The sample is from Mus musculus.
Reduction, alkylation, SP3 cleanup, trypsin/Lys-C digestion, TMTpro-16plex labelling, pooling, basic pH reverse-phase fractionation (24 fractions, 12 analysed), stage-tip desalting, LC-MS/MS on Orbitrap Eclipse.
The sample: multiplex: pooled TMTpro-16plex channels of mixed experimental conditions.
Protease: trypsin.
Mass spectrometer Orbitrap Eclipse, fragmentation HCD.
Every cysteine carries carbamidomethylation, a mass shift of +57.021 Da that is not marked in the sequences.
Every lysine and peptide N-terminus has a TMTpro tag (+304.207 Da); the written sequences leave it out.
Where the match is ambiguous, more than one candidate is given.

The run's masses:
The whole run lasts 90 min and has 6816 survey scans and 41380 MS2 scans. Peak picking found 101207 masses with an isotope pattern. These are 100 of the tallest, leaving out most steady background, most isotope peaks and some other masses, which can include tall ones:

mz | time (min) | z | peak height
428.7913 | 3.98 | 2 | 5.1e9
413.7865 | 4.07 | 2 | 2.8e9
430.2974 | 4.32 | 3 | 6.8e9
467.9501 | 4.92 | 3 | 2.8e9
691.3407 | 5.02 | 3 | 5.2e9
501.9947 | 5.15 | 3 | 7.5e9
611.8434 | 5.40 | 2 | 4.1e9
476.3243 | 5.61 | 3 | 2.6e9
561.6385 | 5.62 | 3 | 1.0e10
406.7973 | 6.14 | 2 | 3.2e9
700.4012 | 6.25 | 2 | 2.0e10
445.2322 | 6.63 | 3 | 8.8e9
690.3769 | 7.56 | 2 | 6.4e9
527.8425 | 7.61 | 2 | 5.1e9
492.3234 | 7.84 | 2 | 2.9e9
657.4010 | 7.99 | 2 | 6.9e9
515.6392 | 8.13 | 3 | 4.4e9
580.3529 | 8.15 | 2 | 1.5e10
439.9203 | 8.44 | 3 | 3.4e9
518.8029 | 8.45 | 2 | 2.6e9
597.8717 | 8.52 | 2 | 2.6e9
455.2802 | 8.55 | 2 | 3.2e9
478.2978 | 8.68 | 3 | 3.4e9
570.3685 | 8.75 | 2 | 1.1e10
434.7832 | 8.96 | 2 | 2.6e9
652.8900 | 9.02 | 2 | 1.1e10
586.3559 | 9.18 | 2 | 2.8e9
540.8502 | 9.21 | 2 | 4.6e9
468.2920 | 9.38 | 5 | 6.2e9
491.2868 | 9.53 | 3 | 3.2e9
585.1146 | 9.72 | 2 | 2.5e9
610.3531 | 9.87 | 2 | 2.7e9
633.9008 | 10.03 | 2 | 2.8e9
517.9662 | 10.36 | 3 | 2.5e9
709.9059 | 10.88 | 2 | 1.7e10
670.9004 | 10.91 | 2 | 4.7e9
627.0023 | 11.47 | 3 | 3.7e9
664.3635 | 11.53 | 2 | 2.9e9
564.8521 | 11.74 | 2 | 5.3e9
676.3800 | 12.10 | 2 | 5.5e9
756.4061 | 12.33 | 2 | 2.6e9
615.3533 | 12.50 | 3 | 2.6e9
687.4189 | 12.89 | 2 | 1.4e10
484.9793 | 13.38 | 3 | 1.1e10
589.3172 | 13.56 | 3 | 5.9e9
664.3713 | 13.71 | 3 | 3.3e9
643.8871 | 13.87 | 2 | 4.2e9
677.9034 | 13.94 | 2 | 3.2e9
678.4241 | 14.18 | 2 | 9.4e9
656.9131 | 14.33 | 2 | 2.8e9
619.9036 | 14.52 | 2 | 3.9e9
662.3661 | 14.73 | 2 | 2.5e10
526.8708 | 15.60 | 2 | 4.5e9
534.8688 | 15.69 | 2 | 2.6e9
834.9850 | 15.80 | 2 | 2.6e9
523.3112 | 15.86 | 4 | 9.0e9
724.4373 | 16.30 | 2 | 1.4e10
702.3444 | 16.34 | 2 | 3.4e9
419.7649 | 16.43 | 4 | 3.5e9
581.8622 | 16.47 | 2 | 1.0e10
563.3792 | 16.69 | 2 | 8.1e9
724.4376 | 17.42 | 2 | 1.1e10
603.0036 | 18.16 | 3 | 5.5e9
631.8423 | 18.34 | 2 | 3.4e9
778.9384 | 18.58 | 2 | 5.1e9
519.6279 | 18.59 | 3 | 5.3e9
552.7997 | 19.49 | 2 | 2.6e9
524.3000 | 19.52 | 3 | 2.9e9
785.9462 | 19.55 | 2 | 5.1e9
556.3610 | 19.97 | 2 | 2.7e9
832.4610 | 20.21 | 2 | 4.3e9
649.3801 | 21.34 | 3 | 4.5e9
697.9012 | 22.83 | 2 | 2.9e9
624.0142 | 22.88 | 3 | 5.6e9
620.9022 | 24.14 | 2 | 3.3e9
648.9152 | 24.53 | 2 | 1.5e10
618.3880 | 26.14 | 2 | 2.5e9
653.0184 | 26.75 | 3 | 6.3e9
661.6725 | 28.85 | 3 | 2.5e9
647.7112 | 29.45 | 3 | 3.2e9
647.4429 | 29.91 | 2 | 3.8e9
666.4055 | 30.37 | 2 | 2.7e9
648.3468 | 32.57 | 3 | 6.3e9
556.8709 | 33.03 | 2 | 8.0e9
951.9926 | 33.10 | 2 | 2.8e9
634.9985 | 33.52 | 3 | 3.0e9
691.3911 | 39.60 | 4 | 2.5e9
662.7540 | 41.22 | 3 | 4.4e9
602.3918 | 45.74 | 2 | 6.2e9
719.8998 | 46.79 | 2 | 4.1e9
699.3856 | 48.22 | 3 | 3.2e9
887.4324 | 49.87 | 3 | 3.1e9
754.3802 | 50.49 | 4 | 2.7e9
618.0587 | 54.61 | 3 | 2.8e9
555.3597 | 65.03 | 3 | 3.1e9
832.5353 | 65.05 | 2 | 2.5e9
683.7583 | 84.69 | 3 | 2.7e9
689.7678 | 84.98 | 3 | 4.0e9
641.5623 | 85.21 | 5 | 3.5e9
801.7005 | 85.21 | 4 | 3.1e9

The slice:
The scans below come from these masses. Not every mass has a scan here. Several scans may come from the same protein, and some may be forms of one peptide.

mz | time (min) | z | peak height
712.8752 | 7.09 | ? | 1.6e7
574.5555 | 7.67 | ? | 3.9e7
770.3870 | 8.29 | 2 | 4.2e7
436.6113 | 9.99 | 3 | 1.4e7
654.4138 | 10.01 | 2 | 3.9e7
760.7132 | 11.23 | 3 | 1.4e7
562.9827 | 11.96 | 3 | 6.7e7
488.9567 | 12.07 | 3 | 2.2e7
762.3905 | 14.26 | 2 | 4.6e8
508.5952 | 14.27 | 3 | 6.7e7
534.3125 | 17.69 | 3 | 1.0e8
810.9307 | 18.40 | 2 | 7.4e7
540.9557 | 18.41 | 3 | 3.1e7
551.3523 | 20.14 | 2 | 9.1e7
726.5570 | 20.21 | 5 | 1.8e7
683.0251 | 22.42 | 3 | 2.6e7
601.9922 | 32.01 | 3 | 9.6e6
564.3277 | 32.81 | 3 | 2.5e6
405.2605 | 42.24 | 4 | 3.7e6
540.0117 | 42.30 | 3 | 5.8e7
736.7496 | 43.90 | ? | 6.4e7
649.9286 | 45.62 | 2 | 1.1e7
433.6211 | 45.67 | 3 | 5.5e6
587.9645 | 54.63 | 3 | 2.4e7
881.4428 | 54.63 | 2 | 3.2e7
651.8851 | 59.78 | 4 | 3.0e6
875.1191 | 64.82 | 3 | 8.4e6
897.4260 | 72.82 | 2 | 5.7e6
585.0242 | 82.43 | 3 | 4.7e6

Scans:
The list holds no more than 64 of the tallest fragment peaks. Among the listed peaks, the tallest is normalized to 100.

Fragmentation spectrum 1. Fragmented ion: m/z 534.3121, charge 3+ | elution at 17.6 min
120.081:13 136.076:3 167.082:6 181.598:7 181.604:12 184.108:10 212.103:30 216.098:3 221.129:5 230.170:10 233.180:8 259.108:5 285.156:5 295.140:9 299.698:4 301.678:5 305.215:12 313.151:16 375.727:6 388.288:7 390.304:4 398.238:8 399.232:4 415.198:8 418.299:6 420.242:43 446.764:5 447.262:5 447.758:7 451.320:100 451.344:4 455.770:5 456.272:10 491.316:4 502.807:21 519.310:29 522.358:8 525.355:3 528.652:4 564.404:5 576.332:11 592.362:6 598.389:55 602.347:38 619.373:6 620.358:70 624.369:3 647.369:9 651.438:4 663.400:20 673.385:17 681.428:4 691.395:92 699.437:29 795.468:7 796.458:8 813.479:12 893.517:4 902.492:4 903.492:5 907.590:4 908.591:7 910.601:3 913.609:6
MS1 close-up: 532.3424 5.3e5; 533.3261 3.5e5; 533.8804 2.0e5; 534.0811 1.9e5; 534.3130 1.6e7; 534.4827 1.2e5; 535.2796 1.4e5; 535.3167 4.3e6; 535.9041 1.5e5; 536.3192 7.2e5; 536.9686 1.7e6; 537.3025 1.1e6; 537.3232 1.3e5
Best hit: DVTAPNTFK
Confidence: high, 99%
Protein: Ras-related protein Rab-7a (Rab7a, P51150)
Matched peaks: 120.081 (imm F); 184.108 (int PN-CO); 212.103 (int PN); 216.098 (int NT); 295.140 (int PNT-H2O); 299.698 (y2 2+); 305.215 (tag ion); 313.151 (int PNT); 398.238 (y4-H2O 2+); 420.242 (b1); 446.764 (y5-H2O 2+); 447.262 (y5-H2O 2+ M+1); 451.320 (y1); 455.770 (y5 2+); 491.316 (a2); 519.310 (b2); 592.362 (a3); 598.389 (y2); 602.347 (b3-H2O); 620.358 (b3); 663.400 (a4); 673.385 (b4-H2O); 681.428 (y3-H2O); 691.395 (b4); 699.437 (y3); 795.468 (y4-H2O); 796.458 (y4-NH3); 813.479 (y4); 902.492 (b6); 903.492 (b6 M+1)

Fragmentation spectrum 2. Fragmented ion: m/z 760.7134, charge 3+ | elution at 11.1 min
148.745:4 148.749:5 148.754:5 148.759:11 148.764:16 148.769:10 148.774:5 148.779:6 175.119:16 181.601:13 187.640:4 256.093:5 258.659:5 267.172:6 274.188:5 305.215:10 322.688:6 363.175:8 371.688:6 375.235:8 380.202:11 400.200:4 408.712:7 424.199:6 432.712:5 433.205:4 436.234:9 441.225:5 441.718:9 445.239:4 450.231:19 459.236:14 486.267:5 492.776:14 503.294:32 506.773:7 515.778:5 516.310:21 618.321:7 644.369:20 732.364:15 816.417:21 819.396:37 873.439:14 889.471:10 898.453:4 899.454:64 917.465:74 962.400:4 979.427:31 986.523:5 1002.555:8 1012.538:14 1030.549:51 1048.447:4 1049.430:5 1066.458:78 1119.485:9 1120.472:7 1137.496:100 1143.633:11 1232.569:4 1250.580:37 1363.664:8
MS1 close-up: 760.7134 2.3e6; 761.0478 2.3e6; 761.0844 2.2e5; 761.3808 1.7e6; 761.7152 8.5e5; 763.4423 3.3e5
Best hit: PNQDGTLIASCSNDQTVR
Confidence: high, 99%
Protein: Platelet-activating factor acetylhydrolase IB subunit beta (Pafah1b1, P63005)
Matched peaks: 175.119 (y1); 274.188 (y2); 305.215 (tag ion); 375.235 (y3); 486.267 (y4-NH3); 503.294 (y4); 516.310 (b2); 618.321 (y5); 644.369 (b3); 732.364 (y6); 816.417 (b5); 819.396 (y7); 889.471 (a6); 899.454 (b6-H2O); 917.465 (b6); 962.400 (y8-NH3); 979.427 (y8); 1002.555 (a7); 1012.538 (b7-H2O); 1030.549 (b7); 1048.447 (y9-H2O); 1049.430 (y9-NH3); 1066.458 (y9); 1119.485 (y10-H2O); 1120.472 (y10-NH3); 1137.496 (y10); 1143.633 (b8); 1232.569 (y11-H2O); 1250.580 (y11); 1363.664 (y12)

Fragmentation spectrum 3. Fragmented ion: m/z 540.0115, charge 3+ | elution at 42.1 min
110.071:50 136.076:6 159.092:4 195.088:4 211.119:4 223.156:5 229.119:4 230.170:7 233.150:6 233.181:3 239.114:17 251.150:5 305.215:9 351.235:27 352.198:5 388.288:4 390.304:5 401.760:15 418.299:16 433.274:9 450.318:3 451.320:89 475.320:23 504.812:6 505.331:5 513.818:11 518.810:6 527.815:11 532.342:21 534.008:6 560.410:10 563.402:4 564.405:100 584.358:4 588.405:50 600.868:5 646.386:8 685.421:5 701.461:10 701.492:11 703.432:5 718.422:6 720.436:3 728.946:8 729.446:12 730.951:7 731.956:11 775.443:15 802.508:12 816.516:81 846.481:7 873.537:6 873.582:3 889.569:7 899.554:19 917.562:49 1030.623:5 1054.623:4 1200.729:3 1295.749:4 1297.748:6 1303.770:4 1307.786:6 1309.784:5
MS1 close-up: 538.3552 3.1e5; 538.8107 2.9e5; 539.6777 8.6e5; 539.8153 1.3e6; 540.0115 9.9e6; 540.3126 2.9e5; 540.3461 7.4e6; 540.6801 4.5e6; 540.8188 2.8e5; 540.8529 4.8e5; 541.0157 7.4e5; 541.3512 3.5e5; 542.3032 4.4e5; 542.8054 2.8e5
Best hit: LGLLDTHLK
Confidence: high, 99%
Protein: Elongation factor 1-gamma (Eef1g, Q9D8N0)
Matched peaks: 110.071 (imm H); 211.119 (int TH-CO); 223.156 (int HL-CO); 229.119 (int LD); 239.114 (int TH); 251.150 (int HL); 305.215 (tag ion); 351.235 (y3 2+); 352.198 (int THL); 390.304 (a1); 401.760 (y4 2+); 418.299 (b1); 451.320 (y1); 475.320 (b2); 518.810 (b7-H2O 2+); 527.815 (b7 2+); 534.008 (p-H2O 3+); 560.410 (a3); 564.405 (y2); 584.358 (b8 2+); 588.405 (b3); 600.868 (y8 2+); 701.461 (y3); 701.492 (b4); 802.508 (y4); 816.516 (b5); 889.569 (a6); 899.554 (b6-H2O); 917.562 (b6); 1030.623 (y6); 1054.623 (b7); 1200.729 (y8)

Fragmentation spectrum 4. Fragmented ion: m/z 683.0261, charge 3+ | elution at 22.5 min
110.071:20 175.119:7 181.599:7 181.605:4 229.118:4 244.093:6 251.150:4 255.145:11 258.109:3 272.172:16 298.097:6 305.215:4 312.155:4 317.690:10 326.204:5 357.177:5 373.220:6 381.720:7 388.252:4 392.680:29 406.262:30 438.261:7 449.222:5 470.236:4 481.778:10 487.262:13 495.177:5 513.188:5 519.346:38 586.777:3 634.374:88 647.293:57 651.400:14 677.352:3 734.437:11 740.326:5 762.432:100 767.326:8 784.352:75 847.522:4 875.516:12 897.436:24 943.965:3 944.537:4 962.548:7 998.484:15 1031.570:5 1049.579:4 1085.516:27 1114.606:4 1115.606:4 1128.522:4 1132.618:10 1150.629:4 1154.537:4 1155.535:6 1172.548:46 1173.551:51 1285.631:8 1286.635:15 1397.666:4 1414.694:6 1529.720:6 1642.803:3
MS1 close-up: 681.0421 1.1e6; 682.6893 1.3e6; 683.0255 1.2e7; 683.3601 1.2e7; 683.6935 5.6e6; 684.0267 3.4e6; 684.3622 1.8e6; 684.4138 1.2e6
Best hit: TLDQLSSTIHCNTPR
Confidence: high, 99%
Protein: tRNA (guanine(26)-N(2))-dimethyltransferase (Trmt1, Q3TX08)
Matched peaks: 110.071 (imm H); 175.119 (y1); 229.118 (int LD); 244.093 (int DQ); 251.150 (int IH); 255.145 (y2-NH3); 272.172 (y2); 298.097 (int HC); 305.215 (tag ion); 357.177 (int LDQ); 373.220 (y3); 392.680 (y6 2+); 406.262 (b1); 449.222 (y7 2+); 470.236 (y4-NH3); 487.262 (y4); 513.188 (int HCNT); 519.346 (b2); 586.777 (y10 2+); 634.374 (b3); 647.293 (y5); 677.352 (p-NH3 3+); 734.437 (a4); 762.432 (b4); 767.326 (y6-NH3); 784.352 (y6); 847.522 (a5); 875.516 (b5); 897.436 (y7); 944.537 (b6-H2O); 962.548 (b6); 998.484 (y8); 1031.570 (b7-H2O); 1049.579 (b7); 1085.516 (y9); 1132.618 (b8-H2O); 1150.629 (b8); 1154.537 (y10-H2O); 1172.548 (y10); 1173.551 (y10 M+1); 1285.631 (y11)

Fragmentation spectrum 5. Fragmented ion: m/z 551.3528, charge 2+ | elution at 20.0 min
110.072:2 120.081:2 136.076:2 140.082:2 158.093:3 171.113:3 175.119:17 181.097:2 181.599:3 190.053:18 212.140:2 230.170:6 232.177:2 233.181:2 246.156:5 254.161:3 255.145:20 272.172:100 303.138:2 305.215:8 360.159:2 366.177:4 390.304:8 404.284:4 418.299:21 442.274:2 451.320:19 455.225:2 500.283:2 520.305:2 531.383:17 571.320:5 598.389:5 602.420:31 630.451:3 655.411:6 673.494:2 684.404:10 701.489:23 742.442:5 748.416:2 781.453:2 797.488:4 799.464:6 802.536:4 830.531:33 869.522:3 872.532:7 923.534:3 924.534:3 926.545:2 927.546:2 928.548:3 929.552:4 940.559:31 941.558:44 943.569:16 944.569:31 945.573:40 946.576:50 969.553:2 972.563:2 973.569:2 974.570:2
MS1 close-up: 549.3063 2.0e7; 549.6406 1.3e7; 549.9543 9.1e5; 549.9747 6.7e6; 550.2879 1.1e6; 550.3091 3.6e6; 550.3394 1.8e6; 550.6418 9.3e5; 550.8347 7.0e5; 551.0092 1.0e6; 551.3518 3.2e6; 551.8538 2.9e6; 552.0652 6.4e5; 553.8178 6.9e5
Best hit: ILAVEPR
Confidence: high, 99%
Protein: tRNA (guanine(26)-N(2))-dimethyltransferase (Trmt1, Q3TX08)
Matched peaks: 158.093 (y1-NH3); 171.113 (int AV); 175.119 (y1); 254.161 (y2-H2O); 255.145 (y2-NH3); 272.172 (y2); 305.215 (tag ion); 390.304 (a1); 418.299 (b1); 500.283 (y4); 531.383 (b2); 571.320 (y5); 602.420 (b3); 673.494 (a4); 684.404 (y6); 701.489 (b4); 802.536 (a5); 830.531 (b5)

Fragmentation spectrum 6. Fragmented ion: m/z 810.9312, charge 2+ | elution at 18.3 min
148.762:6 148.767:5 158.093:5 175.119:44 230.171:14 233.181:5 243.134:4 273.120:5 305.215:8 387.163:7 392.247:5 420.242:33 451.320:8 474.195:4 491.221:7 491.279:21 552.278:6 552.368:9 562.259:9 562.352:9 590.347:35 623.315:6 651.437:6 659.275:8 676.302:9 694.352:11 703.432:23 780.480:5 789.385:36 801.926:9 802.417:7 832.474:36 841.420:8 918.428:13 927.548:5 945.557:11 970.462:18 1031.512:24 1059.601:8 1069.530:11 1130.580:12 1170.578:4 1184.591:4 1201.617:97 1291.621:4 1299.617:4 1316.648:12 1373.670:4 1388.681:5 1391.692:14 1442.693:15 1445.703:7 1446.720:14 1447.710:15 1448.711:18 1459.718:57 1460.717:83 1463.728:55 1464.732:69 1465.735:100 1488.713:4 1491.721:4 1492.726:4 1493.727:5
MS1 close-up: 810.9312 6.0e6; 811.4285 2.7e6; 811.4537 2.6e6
Best hit: DAVLELNASNDR
Confidence: high, 99%
Protein: Replication factor C subunit 2 (Rfc2, Q9WUK4)
Matched peaks: 158.093 (y1-NH3); 175.119 (y1); 243.134 (int LE); 273.120 (y2-NH3); 305.215 (tag ion); 387.163 (y3-NH3); 392.247 (a1); 420.242 (b1); 474.195 (y4-NH3); 491.221 (y4); 491.279 (b2); 562.259 (y5); 562.352 (a3); 590.347 (b3); 659.275 (y6-NH3); 676.302 (y6); 703.432 (b4); 789.385 (y7); 801.926 (p-H2O 2+); 802.417 (p-NH3 2+); 832.474 (b5); 918.428 (y8); 927.548 (b6-H2O); 945.557 (b6); 1031.512 (y9); 1059.601 (b7); 1130.580 (y10); 1184.591 (y11-NH3); 1201.617 (y11)

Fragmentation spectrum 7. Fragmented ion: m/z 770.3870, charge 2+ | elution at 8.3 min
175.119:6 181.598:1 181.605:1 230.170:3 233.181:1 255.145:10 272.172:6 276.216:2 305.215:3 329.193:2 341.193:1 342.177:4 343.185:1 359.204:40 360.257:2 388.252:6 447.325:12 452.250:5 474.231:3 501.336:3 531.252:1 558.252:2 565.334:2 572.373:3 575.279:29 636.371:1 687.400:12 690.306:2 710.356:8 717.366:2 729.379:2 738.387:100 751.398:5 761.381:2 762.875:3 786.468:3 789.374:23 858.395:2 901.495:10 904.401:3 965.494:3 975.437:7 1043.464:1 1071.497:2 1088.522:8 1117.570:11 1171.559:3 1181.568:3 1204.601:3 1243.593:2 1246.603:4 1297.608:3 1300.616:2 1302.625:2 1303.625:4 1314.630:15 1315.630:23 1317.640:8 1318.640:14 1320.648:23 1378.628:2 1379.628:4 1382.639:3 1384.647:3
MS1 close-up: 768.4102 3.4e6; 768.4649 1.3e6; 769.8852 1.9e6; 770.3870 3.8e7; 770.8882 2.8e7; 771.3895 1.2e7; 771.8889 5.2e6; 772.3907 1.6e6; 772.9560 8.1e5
Best hit: M[Oxidation]IADVDTDSPR
Confidence: high, 99%
Protein: Apoptosis regulator BAX (Bax, Q07813)
Matched peaks: 175.119 (y1); 255.145 (y2-NH3); 272.172 (y2); 305.215 (tag ion); 341.193 (y3-H2O); 342.177 (y3-NH3); 359.204 (y3); 452.250 (b1); 474.231 (y4); 501.336 (b2-CH4SO); 558.252 (y5-NH3); 565.334 (b2); 572.373 (b3-CH4SO); 575.279 (y5); 636.371 (b3); 687.400 (b4-CH4SO); 690.306 (y6); 738.387 (p-CH4SO 2+); 751.398 (b4); 761.381 (p-H2O 2+); 786.468 (b5-CH4SO); 789.374 (y7); 901.495 (b6-CH4SO); 904.401 (y8); 965.494 (b6); 975.437 (y9); 1071.497 (y10-NH3); 1088.522 (y10); 1117.570 (b8-CH4SO); 1181.568 (b8); 1204.601 (b9-CH4SO)

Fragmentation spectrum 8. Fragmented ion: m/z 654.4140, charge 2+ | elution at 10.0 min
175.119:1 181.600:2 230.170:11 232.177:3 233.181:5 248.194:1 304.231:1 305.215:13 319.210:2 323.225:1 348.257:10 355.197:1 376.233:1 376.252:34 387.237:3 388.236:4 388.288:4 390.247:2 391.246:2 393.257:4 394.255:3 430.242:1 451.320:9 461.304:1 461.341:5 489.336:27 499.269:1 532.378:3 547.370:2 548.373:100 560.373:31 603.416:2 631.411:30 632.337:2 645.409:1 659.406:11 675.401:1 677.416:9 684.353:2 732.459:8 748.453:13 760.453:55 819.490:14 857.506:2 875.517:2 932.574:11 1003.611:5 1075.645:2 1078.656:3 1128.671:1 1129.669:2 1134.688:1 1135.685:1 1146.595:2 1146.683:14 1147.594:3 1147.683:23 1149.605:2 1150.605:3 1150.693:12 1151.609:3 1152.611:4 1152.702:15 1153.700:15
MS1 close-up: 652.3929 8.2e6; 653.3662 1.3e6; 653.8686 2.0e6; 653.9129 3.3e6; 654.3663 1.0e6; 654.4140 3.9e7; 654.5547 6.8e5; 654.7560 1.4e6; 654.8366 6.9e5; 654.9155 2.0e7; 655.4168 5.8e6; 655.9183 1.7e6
Best hit: ALAAEPK
Confidence: high, 99%
Protein: Elongation factor 1-gamma (Eef1g, Q9D8N0)
Matched peaks: 305.215 (tag ion); 348.257 (a1); 376.252 (b1); 451.320 (y1); 461.341 (a2); 489.336 (b2); 532.378 (a3); 548.373 (y2); 560.373 (b3); 603.416 (a4); 631.411 (b4); 645.409 (p-H2O 2+); 659.406 (y3-H2O); 677.416 (y3); 732.459 (a5); 748.453 (y4); 760.453 (b5); 819.490 (y5); 857.506 (b6); 932.574 (y6)

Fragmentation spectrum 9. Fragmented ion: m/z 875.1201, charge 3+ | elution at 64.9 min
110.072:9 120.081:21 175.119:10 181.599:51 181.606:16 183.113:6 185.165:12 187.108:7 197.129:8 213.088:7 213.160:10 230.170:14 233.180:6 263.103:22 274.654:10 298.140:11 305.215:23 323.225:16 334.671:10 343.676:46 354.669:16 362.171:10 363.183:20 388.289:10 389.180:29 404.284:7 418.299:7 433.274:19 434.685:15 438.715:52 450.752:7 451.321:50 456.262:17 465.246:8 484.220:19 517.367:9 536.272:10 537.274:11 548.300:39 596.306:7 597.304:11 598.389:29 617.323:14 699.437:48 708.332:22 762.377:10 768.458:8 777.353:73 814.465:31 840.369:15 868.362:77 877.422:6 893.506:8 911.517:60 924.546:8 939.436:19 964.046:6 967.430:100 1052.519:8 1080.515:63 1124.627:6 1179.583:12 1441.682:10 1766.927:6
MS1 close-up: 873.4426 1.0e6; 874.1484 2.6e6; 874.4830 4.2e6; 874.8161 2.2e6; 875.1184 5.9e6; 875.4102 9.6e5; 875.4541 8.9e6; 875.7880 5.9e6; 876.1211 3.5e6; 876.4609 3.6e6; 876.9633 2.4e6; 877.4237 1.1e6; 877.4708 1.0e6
Relative to scan 1, this peptide measures about 1022.42 Da heavier. Recurring here: scan 1's y1, y2 and y3.
Best hit: GADCCVLVFDVTAPN[Deamidated]TFK
Confidence: high, 99%
Protein: Ras-related protein Rab-7a (Rab7a, P51150)
Matched peaks: 120.081 (imm F); 185.165 (int VL-CO); 213.088 (int PN[Deamidated]); 213.160 (int VL); 263.103 (int FD); 305.215 (tag ion); 362.171 (int VFD); 433.274 (b2); 451.321 (y1); 456.262 (y5 2+); 548.300 (b3); 598.389 (y2); 699.437 (y3); 708.332 (b4); 814.465 (y4); 840.369 (a5); 868.362 (b5); 893.506 (y5-H2O); 911.517 (y5); 939.436 (a6); 967.430 (b6); 1052.519 (a7); 1080.515 (b7); 1179.583 (b8); 1441.682 (b10)

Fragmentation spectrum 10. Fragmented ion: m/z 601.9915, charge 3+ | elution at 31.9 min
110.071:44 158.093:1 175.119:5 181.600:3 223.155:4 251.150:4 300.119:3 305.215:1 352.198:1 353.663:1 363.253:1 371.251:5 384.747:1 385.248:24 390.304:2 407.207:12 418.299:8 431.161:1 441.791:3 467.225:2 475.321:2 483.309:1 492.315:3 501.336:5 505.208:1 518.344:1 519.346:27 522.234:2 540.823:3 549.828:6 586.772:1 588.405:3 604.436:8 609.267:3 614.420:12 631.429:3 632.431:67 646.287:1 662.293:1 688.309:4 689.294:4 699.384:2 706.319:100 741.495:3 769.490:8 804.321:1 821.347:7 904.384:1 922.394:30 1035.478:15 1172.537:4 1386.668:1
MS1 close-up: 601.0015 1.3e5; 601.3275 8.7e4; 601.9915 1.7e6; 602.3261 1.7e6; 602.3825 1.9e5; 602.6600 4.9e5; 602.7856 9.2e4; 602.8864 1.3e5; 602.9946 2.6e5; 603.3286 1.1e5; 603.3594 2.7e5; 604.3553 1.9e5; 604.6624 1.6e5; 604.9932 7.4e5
Best hit: ITLHITDPSDMTR
Confidence: high, 99%
Protein: Zinc finger protein ZPR1 (Zpr1, Q62384)
Matched peaks: 110.071 (imm H); 158.093 (y1-NH3); 175.119 (y1); 223.155 (int LH-CO); 251.150 (int LH); 300.119 (int DPS); 305.215 (tag ion); 352.198 (int TLH); 353.663 (y6 2+); 385.248 (b4 2+); 390.304 (a1); 407.207 (y3); 418.299 (b1); 431.161 (int PSDM); 441.791 (b5 2+); 467.225 (int HITD); 483.309 (b6-H2O 2+); 492.315 (b6 2+); 501.336 (b2-H2O); 505.208 (y4-NH3); 519.346 (b2); 522.234 (y4); 540.823 (b7-H2O 2+); 549.828 (b7 2+); 586.772 (y10 2+); 604.436 (a3); 609.267 (y5); 614.420 (b3-H2O); 632.431 (b3); 688.309 (y6-H2O); 689.294 (y6-NH3); 699.384 (b10 2+); 706.319 (y6); 741.495 (a4); 769.490 (b4); 804.321 (y7-NH3); 821.347 (y7); 904.384 (y8-H2O); 922.394 (y8); 1035.478 (y9); 1172.537 (y10); 1386.668 (y12)

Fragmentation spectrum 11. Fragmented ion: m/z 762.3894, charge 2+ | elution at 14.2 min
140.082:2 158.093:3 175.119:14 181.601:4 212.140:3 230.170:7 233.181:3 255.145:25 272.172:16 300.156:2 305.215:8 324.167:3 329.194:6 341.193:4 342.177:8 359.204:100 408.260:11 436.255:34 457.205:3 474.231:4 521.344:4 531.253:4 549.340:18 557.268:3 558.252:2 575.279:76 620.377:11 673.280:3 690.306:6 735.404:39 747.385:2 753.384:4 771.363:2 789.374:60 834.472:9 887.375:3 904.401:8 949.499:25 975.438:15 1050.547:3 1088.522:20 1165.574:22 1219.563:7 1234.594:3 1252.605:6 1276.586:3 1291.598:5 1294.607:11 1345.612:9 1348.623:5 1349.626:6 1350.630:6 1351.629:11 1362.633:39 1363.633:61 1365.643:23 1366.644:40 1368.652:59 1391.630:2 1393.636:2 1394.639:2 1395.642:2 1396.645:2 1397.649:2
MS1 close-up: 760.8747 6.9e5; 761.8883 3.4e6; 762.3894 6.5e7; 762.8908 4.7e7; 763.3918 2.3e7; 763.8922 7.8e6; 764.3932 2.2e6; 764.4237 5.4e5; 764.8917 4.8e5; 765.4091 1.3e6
Relative to scan 7, this peptide measures about 16.00 Da lighter. The peaks in common include that scan's y3, y4, y5, y6, y7, y8, y9 and y10. Shifted by that mass: scan 7's b1 to 436.255, b2 to 549.340, b3 to 620.377, b4 to 735.404, b6 to 949.499.
Best hit: MIADVDTDSPR
Confidence: high, 99%
Protein: Apoptosis regulator BAX (Bax, Q07813)
Matched peaks: 158.093 (y1-NH3); 175.119 (y1); 255.145 (y2-NH3); 272.172 (y2); 300.156 (int IAD); 305.215 (tag ion); 341.193 (y3-H2O); 342.177 (y3-NH3); 359.204 (y3); 408.260 (a1); 436.255 (b1); 457.205 (y4-NH3); 474.231 (y4); 521.344 (a2); 549.340 (b2); 557.268 (y5-H2O); 558.252 (y5-NH3); 575.279 (y5); 620.377 (b3); 673.280 (y6-NH3); 690.306 (y6); 735.404 (b4); 753.384 (p-H2O 2+); 771.363 (y7-H2O); 789.374 (y7); 834.472 (b5); 887.375 (y8-NH3); 904.401 (y8); 949.499 (b6); 975.438 (y9); 1050.547 (b7); 1088.522 (y10); 1165.574 (b8); 1234.594 (b9-H2O); 1252.605 (b9)

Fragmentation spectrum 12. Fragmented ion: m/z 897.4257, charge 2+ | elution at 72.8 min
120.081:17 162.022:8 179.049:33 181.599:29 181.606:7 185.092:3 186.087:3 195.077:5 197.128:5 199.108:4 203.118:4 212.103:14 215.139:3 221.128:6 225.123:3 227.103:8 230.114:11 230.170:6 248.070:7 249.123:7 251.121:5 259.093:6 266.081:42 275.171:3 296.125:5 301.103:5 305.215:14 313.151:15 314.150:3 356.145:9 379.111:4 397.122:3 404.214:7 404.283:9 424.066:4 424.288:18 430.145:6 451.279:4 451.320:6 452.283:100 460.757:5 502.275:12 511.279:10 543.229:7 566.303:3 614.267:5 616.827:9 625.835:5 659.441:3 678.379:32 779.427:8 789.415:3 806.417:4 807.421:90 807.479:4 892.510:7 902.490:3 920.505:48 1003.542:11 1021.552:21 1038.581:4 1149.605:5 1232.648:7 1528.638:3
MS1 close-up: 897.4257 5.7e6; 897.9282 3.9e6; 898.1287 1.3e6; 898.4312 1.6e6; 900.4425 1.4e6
Best hit: FPEELTQTFMSC
Confidence: high, 99%
Protein: Elongation factor 1-gamma (Eef1g, Q9D8N0)
Matched peaks: 120.081 (imm F); 179.049 (y1); 197.128 (int LT-H2O); 199.108 (int PE-CO); 212.103 (int TQ-H2O); 215.139 (int LT); 221.128 (int TF-CO); 227.103 (int PE); 230.114 (int TQ); 248.070 (y2-H2O); 249.123 (int TF); 259.093 (int EE); 266.081 (y2); 305.215 (tag ion); 356.145 (int PEE); 379.111 (y3-H2O); 397.122 (y3); 424.288 (a1); 452.283 (b1); 678.379 (b3); 779.427 (a4); 789.415 (b4-H2O); 807.421 (b4); 892.510 (a5); 902.490 (b5-H2O); 920.505 (b5); 1003.542 (b6-H2O); 1021.552 (b6); 1149.605 (b7); 1232.648 (b8-H2O)

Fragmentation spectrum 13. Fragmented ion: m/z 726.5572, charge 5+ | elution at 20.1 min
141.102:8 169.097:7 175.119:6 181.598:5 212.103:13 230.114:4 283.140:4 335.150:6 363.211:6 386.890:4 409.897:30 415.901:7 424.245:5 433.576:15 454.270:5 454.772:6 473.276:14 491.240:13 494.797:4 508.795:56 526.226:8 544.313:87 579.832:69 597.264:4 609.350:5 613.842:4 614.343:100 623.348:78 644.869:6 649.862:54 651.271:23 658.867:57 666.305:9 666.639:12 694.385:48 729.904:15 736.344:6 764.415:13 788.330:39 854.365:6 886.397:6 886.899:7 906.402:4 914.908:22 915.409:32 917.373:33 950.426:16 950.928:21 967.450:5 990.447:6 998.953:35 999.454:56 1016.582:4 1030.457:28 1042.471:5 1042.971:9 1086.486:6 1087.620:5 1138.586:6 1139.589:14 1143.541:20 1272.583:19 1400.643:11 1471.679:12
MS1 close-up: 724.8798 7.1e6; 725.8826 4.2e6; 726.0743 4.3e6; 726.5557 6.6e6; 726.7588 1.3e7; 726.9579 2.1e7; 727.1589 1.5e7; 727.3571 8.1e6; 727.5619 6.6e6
Best hit: RPAASSAAAASAAASSPAGGGGEAQELLEHCGVCR
Confidence: high, 99%
Protein: Transcription intermediary factor 1-beta (Trim28, Q62318)
Matched peaks: 141.102 (int PA-CO); 169.097 (int PA); 175.119 (y1); 212.103 (int AAS-H2O); 230.114 (int AAS); 283.140 (int PAGG); 335.150 (y2); 473.276 (b7 2+); 491.240 (y4); 508.795 (b8 2+); 544.313 (b9 2+); 579.832 (b10 2+); 614.343 (b11-H2O 2+); 623.348 (b11 2+); 649.862 (b12-H2O 2+); 651.271 (y5); 658.867 (b12 2+); 666.305 (y19 3+); 666.639 (y19 3+ M+1); 694.385 (b13 2+); 729.904 (b14 2+); 736.344 (y12 2+); 764.415 (b15-H2O 2+); 788.330 (y6); 886.397 (y16 2+); 886.899 (y16 2+ M+1); 906.402 (y17-NH3 2+); 914.908 (y17 2+); 915.409 (y17 2+ M+1); 917.373 (y7); 950.426 (y18 2+); 950.928 (y18 2+ M+1); 990.447 (y19-NH3 2+); 998.953 (y19 2+); 999.454 (y19 2+ M+1); 1016.582 (b8); 1030.457 (y8); 1042.471 (y20 2+); 1042.971 (y20 2+ M+1); 1087.620 (b9); 1143.541 (y9); 1272.583 (y10); 1400.643 (y11); 1471.679 (y12)

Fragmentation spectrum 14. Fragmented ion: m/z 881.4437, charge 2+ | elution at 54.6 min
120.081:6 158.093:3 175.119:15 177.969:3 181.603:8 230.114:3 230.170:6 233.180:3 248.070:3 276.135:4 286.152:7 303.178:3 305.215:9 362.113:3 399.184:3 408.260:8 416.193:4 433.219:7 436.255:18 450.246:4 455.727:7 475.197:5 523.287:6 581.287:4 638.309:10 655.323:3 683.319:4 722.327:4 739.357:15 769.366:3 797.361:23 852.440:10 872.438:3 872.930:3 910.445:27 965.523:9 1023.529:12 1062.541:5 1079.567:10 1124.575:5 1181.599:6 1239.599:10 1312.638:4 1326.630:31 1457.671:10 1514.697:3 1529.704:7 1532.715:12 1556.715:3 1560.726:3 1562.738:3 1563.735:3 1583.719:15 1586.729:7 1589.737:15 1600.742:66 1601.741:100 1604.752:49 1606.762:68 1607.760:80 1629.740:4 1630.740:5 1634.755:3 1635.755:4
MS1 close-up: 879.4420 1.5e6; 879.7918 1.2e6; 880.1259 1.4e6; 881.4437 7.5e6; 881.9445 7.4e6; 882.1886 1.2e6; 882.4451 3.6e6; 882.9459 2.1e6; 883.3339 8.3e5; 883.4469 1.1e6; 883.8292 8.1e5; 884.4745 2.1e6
Best hit: MSCNLITGMFQR
Confidence: high, 99%
Protein: Elongation factor 1-gamma (Eef1g, Q9D8N0)
Matched peaks: 120.081 (imm F); 158.093 (y1-NH3); 175.119 (y1); 286.152 (y2-NH3); 303.178 (y2); 305.215 (tag ion); 362.113 (int SCN); 408.260 (a1); 433.219 (y3-NH3); 436.255 (b1); 450.246 (y3); 475.197 (int SCNL); 523.287 (b2); 581.287 (y4); 638.309 (y5); 655.323 (a3); 683.319 (b3); 722.327 (y6-NH3); 739.357 (y6); 769.366 (a4); 797.361 (b4); 852.440 (y7); 872.438 (p-H2O 2+); 872.930 (p-NH3 2+); 910.445 (b5); 965.523 (y8); 1023.529 (b6); 1062.541 (y9-NH3); 1079.567 (y9); 1124.575 (b7); 1181.599 (b8); 1239.599 (y10); 1312.638 (b9); 1326.630 (y11)

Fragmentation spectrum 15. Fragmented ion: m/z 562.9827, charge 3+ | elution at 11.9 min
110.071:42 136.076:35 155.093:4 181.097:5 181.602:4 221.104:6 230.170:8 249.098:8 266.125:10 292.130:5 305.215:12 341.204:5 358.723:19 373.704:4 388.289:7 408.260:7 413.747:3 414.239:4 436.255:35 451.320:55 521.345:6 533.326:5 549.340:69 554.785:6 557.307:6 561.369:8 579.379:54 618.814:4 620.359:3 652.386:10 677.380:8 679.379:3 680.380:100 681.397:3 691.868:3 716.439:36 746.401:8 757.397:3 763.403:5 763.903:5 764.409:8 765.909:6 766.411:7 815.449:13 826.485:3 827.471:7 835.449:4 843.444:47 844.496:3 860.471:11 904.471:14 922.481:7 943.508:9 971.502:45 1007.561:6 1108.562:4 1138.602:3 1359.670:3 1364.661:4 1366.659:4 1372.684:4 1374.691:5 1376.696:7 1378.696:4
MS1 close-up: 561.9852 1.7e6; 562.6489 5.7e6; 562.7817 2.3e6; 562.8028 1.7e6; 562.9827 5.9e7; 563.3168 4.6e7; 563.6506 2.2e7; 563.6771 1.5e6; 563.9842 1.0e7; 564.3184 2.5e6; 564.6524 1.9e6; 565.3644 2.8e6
Best hit: MLMYQHQK
Confidence: high, 99%
Protein: tRNA (guanine(26)-N(2))-dimethyltransferase (Trmt1, Q3TX08)
Matched peaks: 110.071 (imm H); 136.076 (imm Y); 266.125 (int QH); 292.130 (int YQ); 305.215 (tag ion); 358.723 (y3 2+); 408.260 (a1); 414.239 (y4-NH3 2+); 436.255 (b1); 451.320 (y1); 521.345 (a2); 549.340 (b2); 554.785 (b6 2+); 557.307 (p-NH3 3+); 561.369 (y2-H2O); 579.379 (y2); 618.814 (b7 2+); 652.386 (a3); 680.380 (b3); 716.439 (y3); 815.449 (a4); 826.485 (y4-H2O); 827.471 (y4-NH3); 843.444 (b4); 844.496 (y4); 943.508 (a5); 971.502 (b5); 1007.561 (y5); 1108.562 (b6); 1138.602 (y6)

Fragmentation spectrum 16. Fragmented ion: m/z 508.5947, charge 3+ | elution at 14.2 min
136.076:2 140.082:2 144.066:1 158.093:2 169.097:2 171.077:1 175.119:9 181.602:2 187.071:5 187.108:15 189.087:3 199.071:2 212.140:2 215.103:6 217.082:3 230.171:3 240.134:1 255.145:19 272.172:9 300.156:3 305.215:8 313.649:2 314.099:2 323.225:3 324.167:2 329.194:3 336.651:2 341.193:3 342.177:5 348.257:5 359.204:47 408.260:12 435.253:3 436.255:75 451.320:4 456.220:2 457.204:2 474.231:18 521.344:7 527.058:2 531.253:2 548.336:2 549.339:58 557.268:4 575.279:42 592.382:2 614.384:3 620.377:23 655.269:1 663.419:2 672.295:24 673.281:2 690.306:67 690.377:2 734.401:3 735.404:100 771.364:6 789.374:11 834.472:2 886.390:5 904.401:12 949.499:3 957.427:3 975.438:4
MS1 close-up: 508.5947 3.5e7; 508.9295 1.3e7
The same neutral mass as scan 11, in a different charge state and at about the same time. Recurring here: that scan's y2, y3, y4, y5, y6, y7, y8 and y9.
Best hit: MIADVDTDSPR
Confidence: high, 99%
Protein: Apoptosis regulator BAX (Bax, Q07813)
Matched peaks: 158.093 (y1-NH3); 175.119 (y1); 187.071 (int AD); 187.108 (int DV-CO); 189.087 (int DT-CO); 199.071 (int DT-H2O); 215.103 (int DV); 217.082 (int DT); 255.145 (y2-NH3); 272.172 (y2); 300.156 (int IAD); 305.215 (tag ion); 336.651 (y6-H2O 2+); 341.193 (y3-H2O); 342.177 (y3-NH3); 359.204 (y3); 408.260 (a1); 436.255 (b1); 456.220 (y4-H2O); 457.204 (y4-NH3); 474.231 (y4); 521.344 (a2); 549.339 (b2); 557.268 (y5-H2O); 575.279 (y5); 592.382 (a3); 620.377 (b3); 672.295 (y6-H2O); 673.281 (y6-NH3); 690.306 (y6); 735.404 (b4); 771.364 (y7-H2O); 789.374 (y7); 834.472 (b5); 886.390 (y8-H2O); 904.401 (y8); 949.499 (b6); 957.427 (y9-H2O); 975.438 (y9)

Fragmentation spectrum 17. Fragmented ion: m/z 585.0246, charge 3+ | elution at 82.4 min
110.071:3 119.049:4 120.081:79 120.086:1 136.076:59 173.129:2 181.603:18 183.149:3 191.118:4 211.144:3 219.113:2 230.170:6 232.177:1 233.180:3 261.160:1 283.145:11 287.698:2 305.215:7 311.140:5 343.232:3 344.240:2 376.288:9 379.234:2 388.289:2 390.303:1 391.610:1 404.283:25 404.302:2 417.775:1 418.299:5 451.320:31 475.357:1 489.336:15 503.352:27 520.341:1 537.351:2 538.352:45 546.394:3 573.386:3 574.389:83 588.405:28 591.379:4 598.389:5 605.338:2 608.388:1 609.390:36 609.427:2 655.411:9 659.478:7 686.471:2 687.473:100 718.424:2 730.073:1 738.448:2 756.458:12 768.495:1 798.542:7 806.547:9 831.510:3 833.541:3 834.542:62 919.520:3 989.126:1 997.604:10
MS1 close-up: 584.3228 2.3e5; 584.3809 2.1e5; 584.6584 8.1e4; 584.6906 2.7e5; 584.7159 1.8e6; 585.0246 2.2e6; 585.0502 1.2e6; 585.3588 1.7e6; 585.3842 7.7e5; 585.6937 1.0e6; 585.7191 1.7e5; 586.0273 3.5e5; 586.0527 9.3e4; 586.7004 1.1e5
Best hit: VVALFYFASK
Confidence: high, 99%
Protein: Apoptosis regulator BAX (Bax, Q07813)
Matched peaks: 120.081 (imm F); 136.076 (imm Y); 191.118 (int FA-CO); 219.113 (int FA); 261.160 (int LF); 283.145 (int FY-CO); 305.215 (tag ion); 311.140 (int FY); 376.288 (a1); 404.283 (b1); 451.320 (y1); 475.357 (a2); 503.352 (b2); 520.341 (y2-H2O); 538.352 (y2); 546.394 (a3); 574.389 (b3); 591.379 (y3-H2O); 609.390 (y3); 659.478 (a4); 687.473 (b4); 738.448 (y4-H2O); 756.458 (y4); 806.547 (a5); 834.542 (b5); 919.520 (y5); 997.604 (b6)

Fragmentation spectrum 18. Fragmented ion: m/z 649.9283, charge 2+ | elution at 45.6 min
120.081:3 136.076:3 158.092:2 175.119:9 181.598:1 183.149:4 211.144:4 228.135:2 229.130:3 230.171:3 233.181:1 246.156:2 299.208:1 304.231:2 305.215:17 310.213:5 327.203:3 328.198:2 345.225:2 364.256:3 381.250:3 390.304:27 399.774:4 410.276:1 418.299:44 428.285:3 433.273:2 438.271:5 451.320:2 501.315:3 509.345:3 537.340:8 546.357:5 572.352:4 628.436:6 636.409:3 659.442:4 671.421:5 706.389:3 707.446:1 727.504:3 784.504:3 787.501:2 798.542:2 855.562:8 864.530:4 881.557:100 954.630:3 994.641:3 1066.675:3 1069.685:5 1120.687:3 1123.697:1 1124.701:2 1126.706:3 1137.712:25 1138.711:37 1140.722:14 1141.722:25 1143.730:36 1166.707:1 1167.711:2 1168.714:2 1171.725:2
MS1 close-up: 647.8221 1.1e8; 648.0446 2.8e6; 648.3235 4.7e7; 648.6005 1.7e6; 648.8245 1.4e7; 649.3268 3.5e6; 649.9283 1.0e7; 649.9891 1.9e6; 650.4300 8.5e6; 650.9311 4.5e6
Best hit: IPIVAGVVAR
Confidence: high, 99%
Protein: Mitochondrial glutathione transporter SLC25A40 (Slc25a40, Q8BGP6)
Matched peaks: 158.092 (y1-NH3); 175.119 (y1); 183.149 (int PI-CO); 211.144 (int PI); 228.135 (int VAG); 229.130 (y2-NH3); 246.156 (y2); 305.215 (tag ion); 310.213 (int PIV); 327.203 (int VAGV); 328.198 (y3-NH3); 345.225 (y3); 381.250 (int PIVA); 390.304 (a1); 418.299 (b1); 438.271 (int PIVAG); 501.315 (y5); 537.340 (int PIVAGV); 572.352 (y6); 628.436 (b3); 671.421 (y7); 727.504 (b4); 784.504 (y8); 798.542 (b5); 855.562 (b6); 864.530 (y9-NH3); 881.557 (y9); 954.630 (b7)

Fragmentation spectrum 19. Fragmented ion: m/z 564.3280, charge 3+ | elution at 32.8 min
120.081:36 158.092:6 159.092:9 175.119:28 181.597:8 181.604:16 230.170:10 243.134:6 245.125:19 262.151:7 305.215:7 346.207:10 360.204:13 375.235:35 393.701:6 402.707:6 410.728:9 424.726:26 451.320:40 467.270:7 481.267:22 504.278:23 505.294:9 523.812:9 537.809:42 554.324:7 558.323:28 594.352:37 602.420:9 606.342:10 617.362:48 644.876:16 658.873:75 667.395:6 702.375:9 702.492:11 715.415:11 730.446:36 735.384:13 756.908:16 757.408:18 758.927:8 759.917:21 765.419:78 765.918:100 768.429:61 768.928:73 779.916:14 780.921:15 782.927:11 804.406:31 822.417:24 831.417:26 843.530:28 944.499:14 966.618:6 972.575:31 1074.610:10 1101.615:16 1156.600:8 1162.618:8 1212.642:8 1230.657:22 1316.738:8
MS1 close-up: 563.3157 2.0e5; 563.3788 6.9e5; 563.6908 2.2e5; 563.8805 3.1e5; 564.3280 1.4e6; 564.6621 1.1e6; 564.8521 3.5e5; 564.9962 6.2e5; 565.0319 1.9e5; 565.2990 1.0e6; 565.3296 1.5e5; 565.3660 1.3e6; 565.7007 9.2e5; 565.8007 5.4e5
Best hit: REEELLLEISR
Confidence: high, 99%
Protein: Choline/ethanolamine kinase (Chkb, O55229)
Matched peaks: 158.092 (y1-NH3); 175.119 (y1); 243.134 (int EL); 245.125 (y2-NH3); 262.151 (y2); 305.215 (tag ion); 360.204 (b3 2+); 375.235 (y3); 424.726 (b4 2+); 481.267 (b5 2+); 504.278 (y4); 537.809 (b6 2+); 558.323 (p-H2O 3+); 594.352 (b7 2+); 617.362 (y5); 658.873 (b8 2+); 702.375 (b3-NH3); 715.415 (b9 2+); 730.446 (y6); 758.927 (b10 2+); 831.417 (b4-NH3); 843.530 (y7); 944.499 (b5-NH3); 972.575 (y8); 1074.610 (b6); 1101.615 (y9); 1212.642 (y10-H2O); 1230.657 (y10); 1316.738 (b8)

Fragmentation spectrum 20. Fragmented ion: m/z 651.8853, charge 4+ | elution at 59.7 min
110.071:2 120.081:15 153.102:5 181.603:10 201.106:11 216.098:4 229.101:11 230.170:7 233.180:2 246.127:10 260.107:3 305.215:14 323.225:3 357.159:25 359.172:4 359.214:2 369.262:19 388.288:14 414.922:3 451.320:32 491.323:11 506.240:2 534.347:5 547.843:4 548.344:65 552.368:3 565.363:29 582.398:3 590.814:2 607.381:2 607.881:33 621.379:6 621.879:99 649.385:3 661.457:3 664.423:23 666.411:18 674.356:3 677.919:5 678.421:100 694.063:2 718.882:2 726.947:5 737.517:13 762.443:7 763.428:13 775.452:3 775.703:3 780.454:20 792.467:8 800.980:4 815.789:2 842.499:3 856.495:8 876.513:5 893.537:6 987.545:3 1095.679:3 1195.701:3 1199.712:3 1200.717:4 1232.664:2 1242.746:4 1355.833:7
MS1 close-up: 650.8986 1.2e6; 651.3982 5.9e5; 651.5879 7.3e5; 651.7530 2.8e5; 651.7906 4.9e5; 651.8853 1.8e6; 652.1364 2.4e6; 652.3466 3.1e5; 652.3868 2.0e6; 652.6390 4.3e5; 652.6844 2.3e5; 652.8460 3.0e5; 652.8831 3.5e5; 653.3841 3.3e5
Best hit: KPFNFLPMQINTNK
Confidence: high, 99%
Protein: Pericentriolar material 1 protein (Pcm1, Q9R0L6)
Matched peaks: 120.081 (imm F); 201.106 (int PM-CO); 216.098 (int NT); 229.101 (int PM); 260.107 (int MQ); 305.215 (tag ion); 357.159 (int PMQ); 359.172 (int PFN); 369.262 (b1 2+); 451.320 (y1); 491.323 (b3 2+); 506.240 (int PFNF); 548.344 (b4 2+); 565.363 (y2); 621.879 (b5 2+); 649.385 (y3-NH3); 666.411 (y3); 678.421 (b6 2+); 726.947 (b7 2+); 737.517 (b1); 762.443 (y4-H2O); 763.428 (y4-NH3); 780.454 (y4); 792.467 (b8 2+); 856.495 (b9 2+); 876.513 (y5-NH3); 893.537 (y5); 1095.679 (b4); 1232.664 (y8-NH3); 1242.746 (b5); 1355.833 (b6)

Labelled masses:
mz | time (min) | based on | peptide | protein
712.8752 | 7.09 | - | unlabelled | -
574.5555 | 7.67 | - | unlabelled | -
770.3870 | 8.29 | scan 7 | M[Oxidation]IADVDTDSPR | Bax
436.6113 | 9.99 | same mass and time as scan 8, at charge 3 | ALAAEPK | Eef1g
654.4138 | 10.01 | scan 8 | ALAAEPK | Eef1g
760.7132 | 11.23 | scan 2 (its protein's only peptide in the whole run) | PNQDGTLIASCSNDQTVR | Pafah1b1 (rests on one peptide)
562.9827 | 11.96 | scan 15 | MLMYQHQK | Trmt1
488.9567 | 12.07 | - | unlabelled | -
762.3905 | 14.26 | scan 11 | MIADVDTDSPR | Bax
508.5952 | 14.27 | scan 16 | MIADVDTDSPR | Bax
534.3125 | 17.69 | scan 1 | DVTAPNTFK | Rab7a
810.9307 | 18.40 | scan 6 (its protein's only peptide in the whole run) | DAVLELNASNDR | Rfc2 (rests on one peptide)
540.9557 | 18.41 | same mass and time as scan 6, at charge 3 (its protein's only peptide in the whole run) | DAVLELNASNDR | Rfc2 (rests on one peptide)
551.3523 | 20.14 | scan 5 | ILAVEPR | Trmt1
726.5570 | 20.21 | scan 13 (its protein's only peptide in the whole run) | RPAASSAAAASAAASSPAGGGGEAQELLEHCGVCR | Trim28 (rests on one peptide)
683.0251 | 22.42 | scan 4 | TLDQLSSTIHCNTPR | Trmt1
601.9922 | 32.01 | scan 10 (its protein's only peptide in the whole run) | ITLHITDPSDMTR | Zpr1 (rests on one peptide)
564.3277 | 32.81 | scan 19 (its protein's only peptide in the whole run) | REEELLLEISR | Chkb (rests on one peptide)
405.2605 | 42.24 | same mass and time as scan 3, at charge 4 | LGLLDTHLK | Eef1g
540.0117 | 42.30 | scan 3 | LGLLDTHLK | Eef1g
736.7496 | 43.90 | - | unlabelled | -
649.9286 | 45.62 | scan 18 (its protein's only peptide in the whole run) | IPIVAGVVAR | Slc25a40 (rests on one peptide)
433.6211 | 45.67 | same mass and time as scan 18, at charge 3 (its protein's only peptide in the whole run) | IPIVAGVVAR | Slc25a40 (rests on one peptide)
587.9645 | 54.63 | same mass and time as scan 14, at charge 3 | MSCNLITGMFQR | Eef1g
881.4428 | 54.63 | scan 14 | MSCNLITGMFQR | Eef1g
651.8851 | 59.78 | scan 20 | KPFNFLPMQINTNK | Pcm1
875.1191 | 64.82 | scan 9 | GADCCVLVFDVTAPN[Deamidated]TFK | Rab7a
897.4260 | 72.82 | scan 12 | FPEELTQTFMSC | Eef1g
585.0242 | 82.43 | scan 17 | VVALFYFASK | Bax

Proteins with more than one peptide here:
- Scans 1 and 9: 2 peptides of Ras-related protein Rab-7a (Rab7a, P51150). These scans cover residues 80-97 of its 207 residues.
- Scans 3, 8, 12 and 14: 4 peptides of Elongation factor 1-gamma (Eef1g, Q9D8N0). These scans cover residues 139-147, 269-275 and 328-348 of its 437 residues.
- Scans 4, 5 and 15: 3 peptides of tRNA (guanine(26)-N(2))-dimethyltransferase (Trmt1, Q3TX08). These scans cover residues 214-221, 446-460 and 521-527 of its 663 residues.
- Scans 7, 11, 16 and 17: 2 peptides of Apoptosis regulator BAX (Bax, Q07813). These scans cover residues 79-89 and 110-119 of its 192 residues.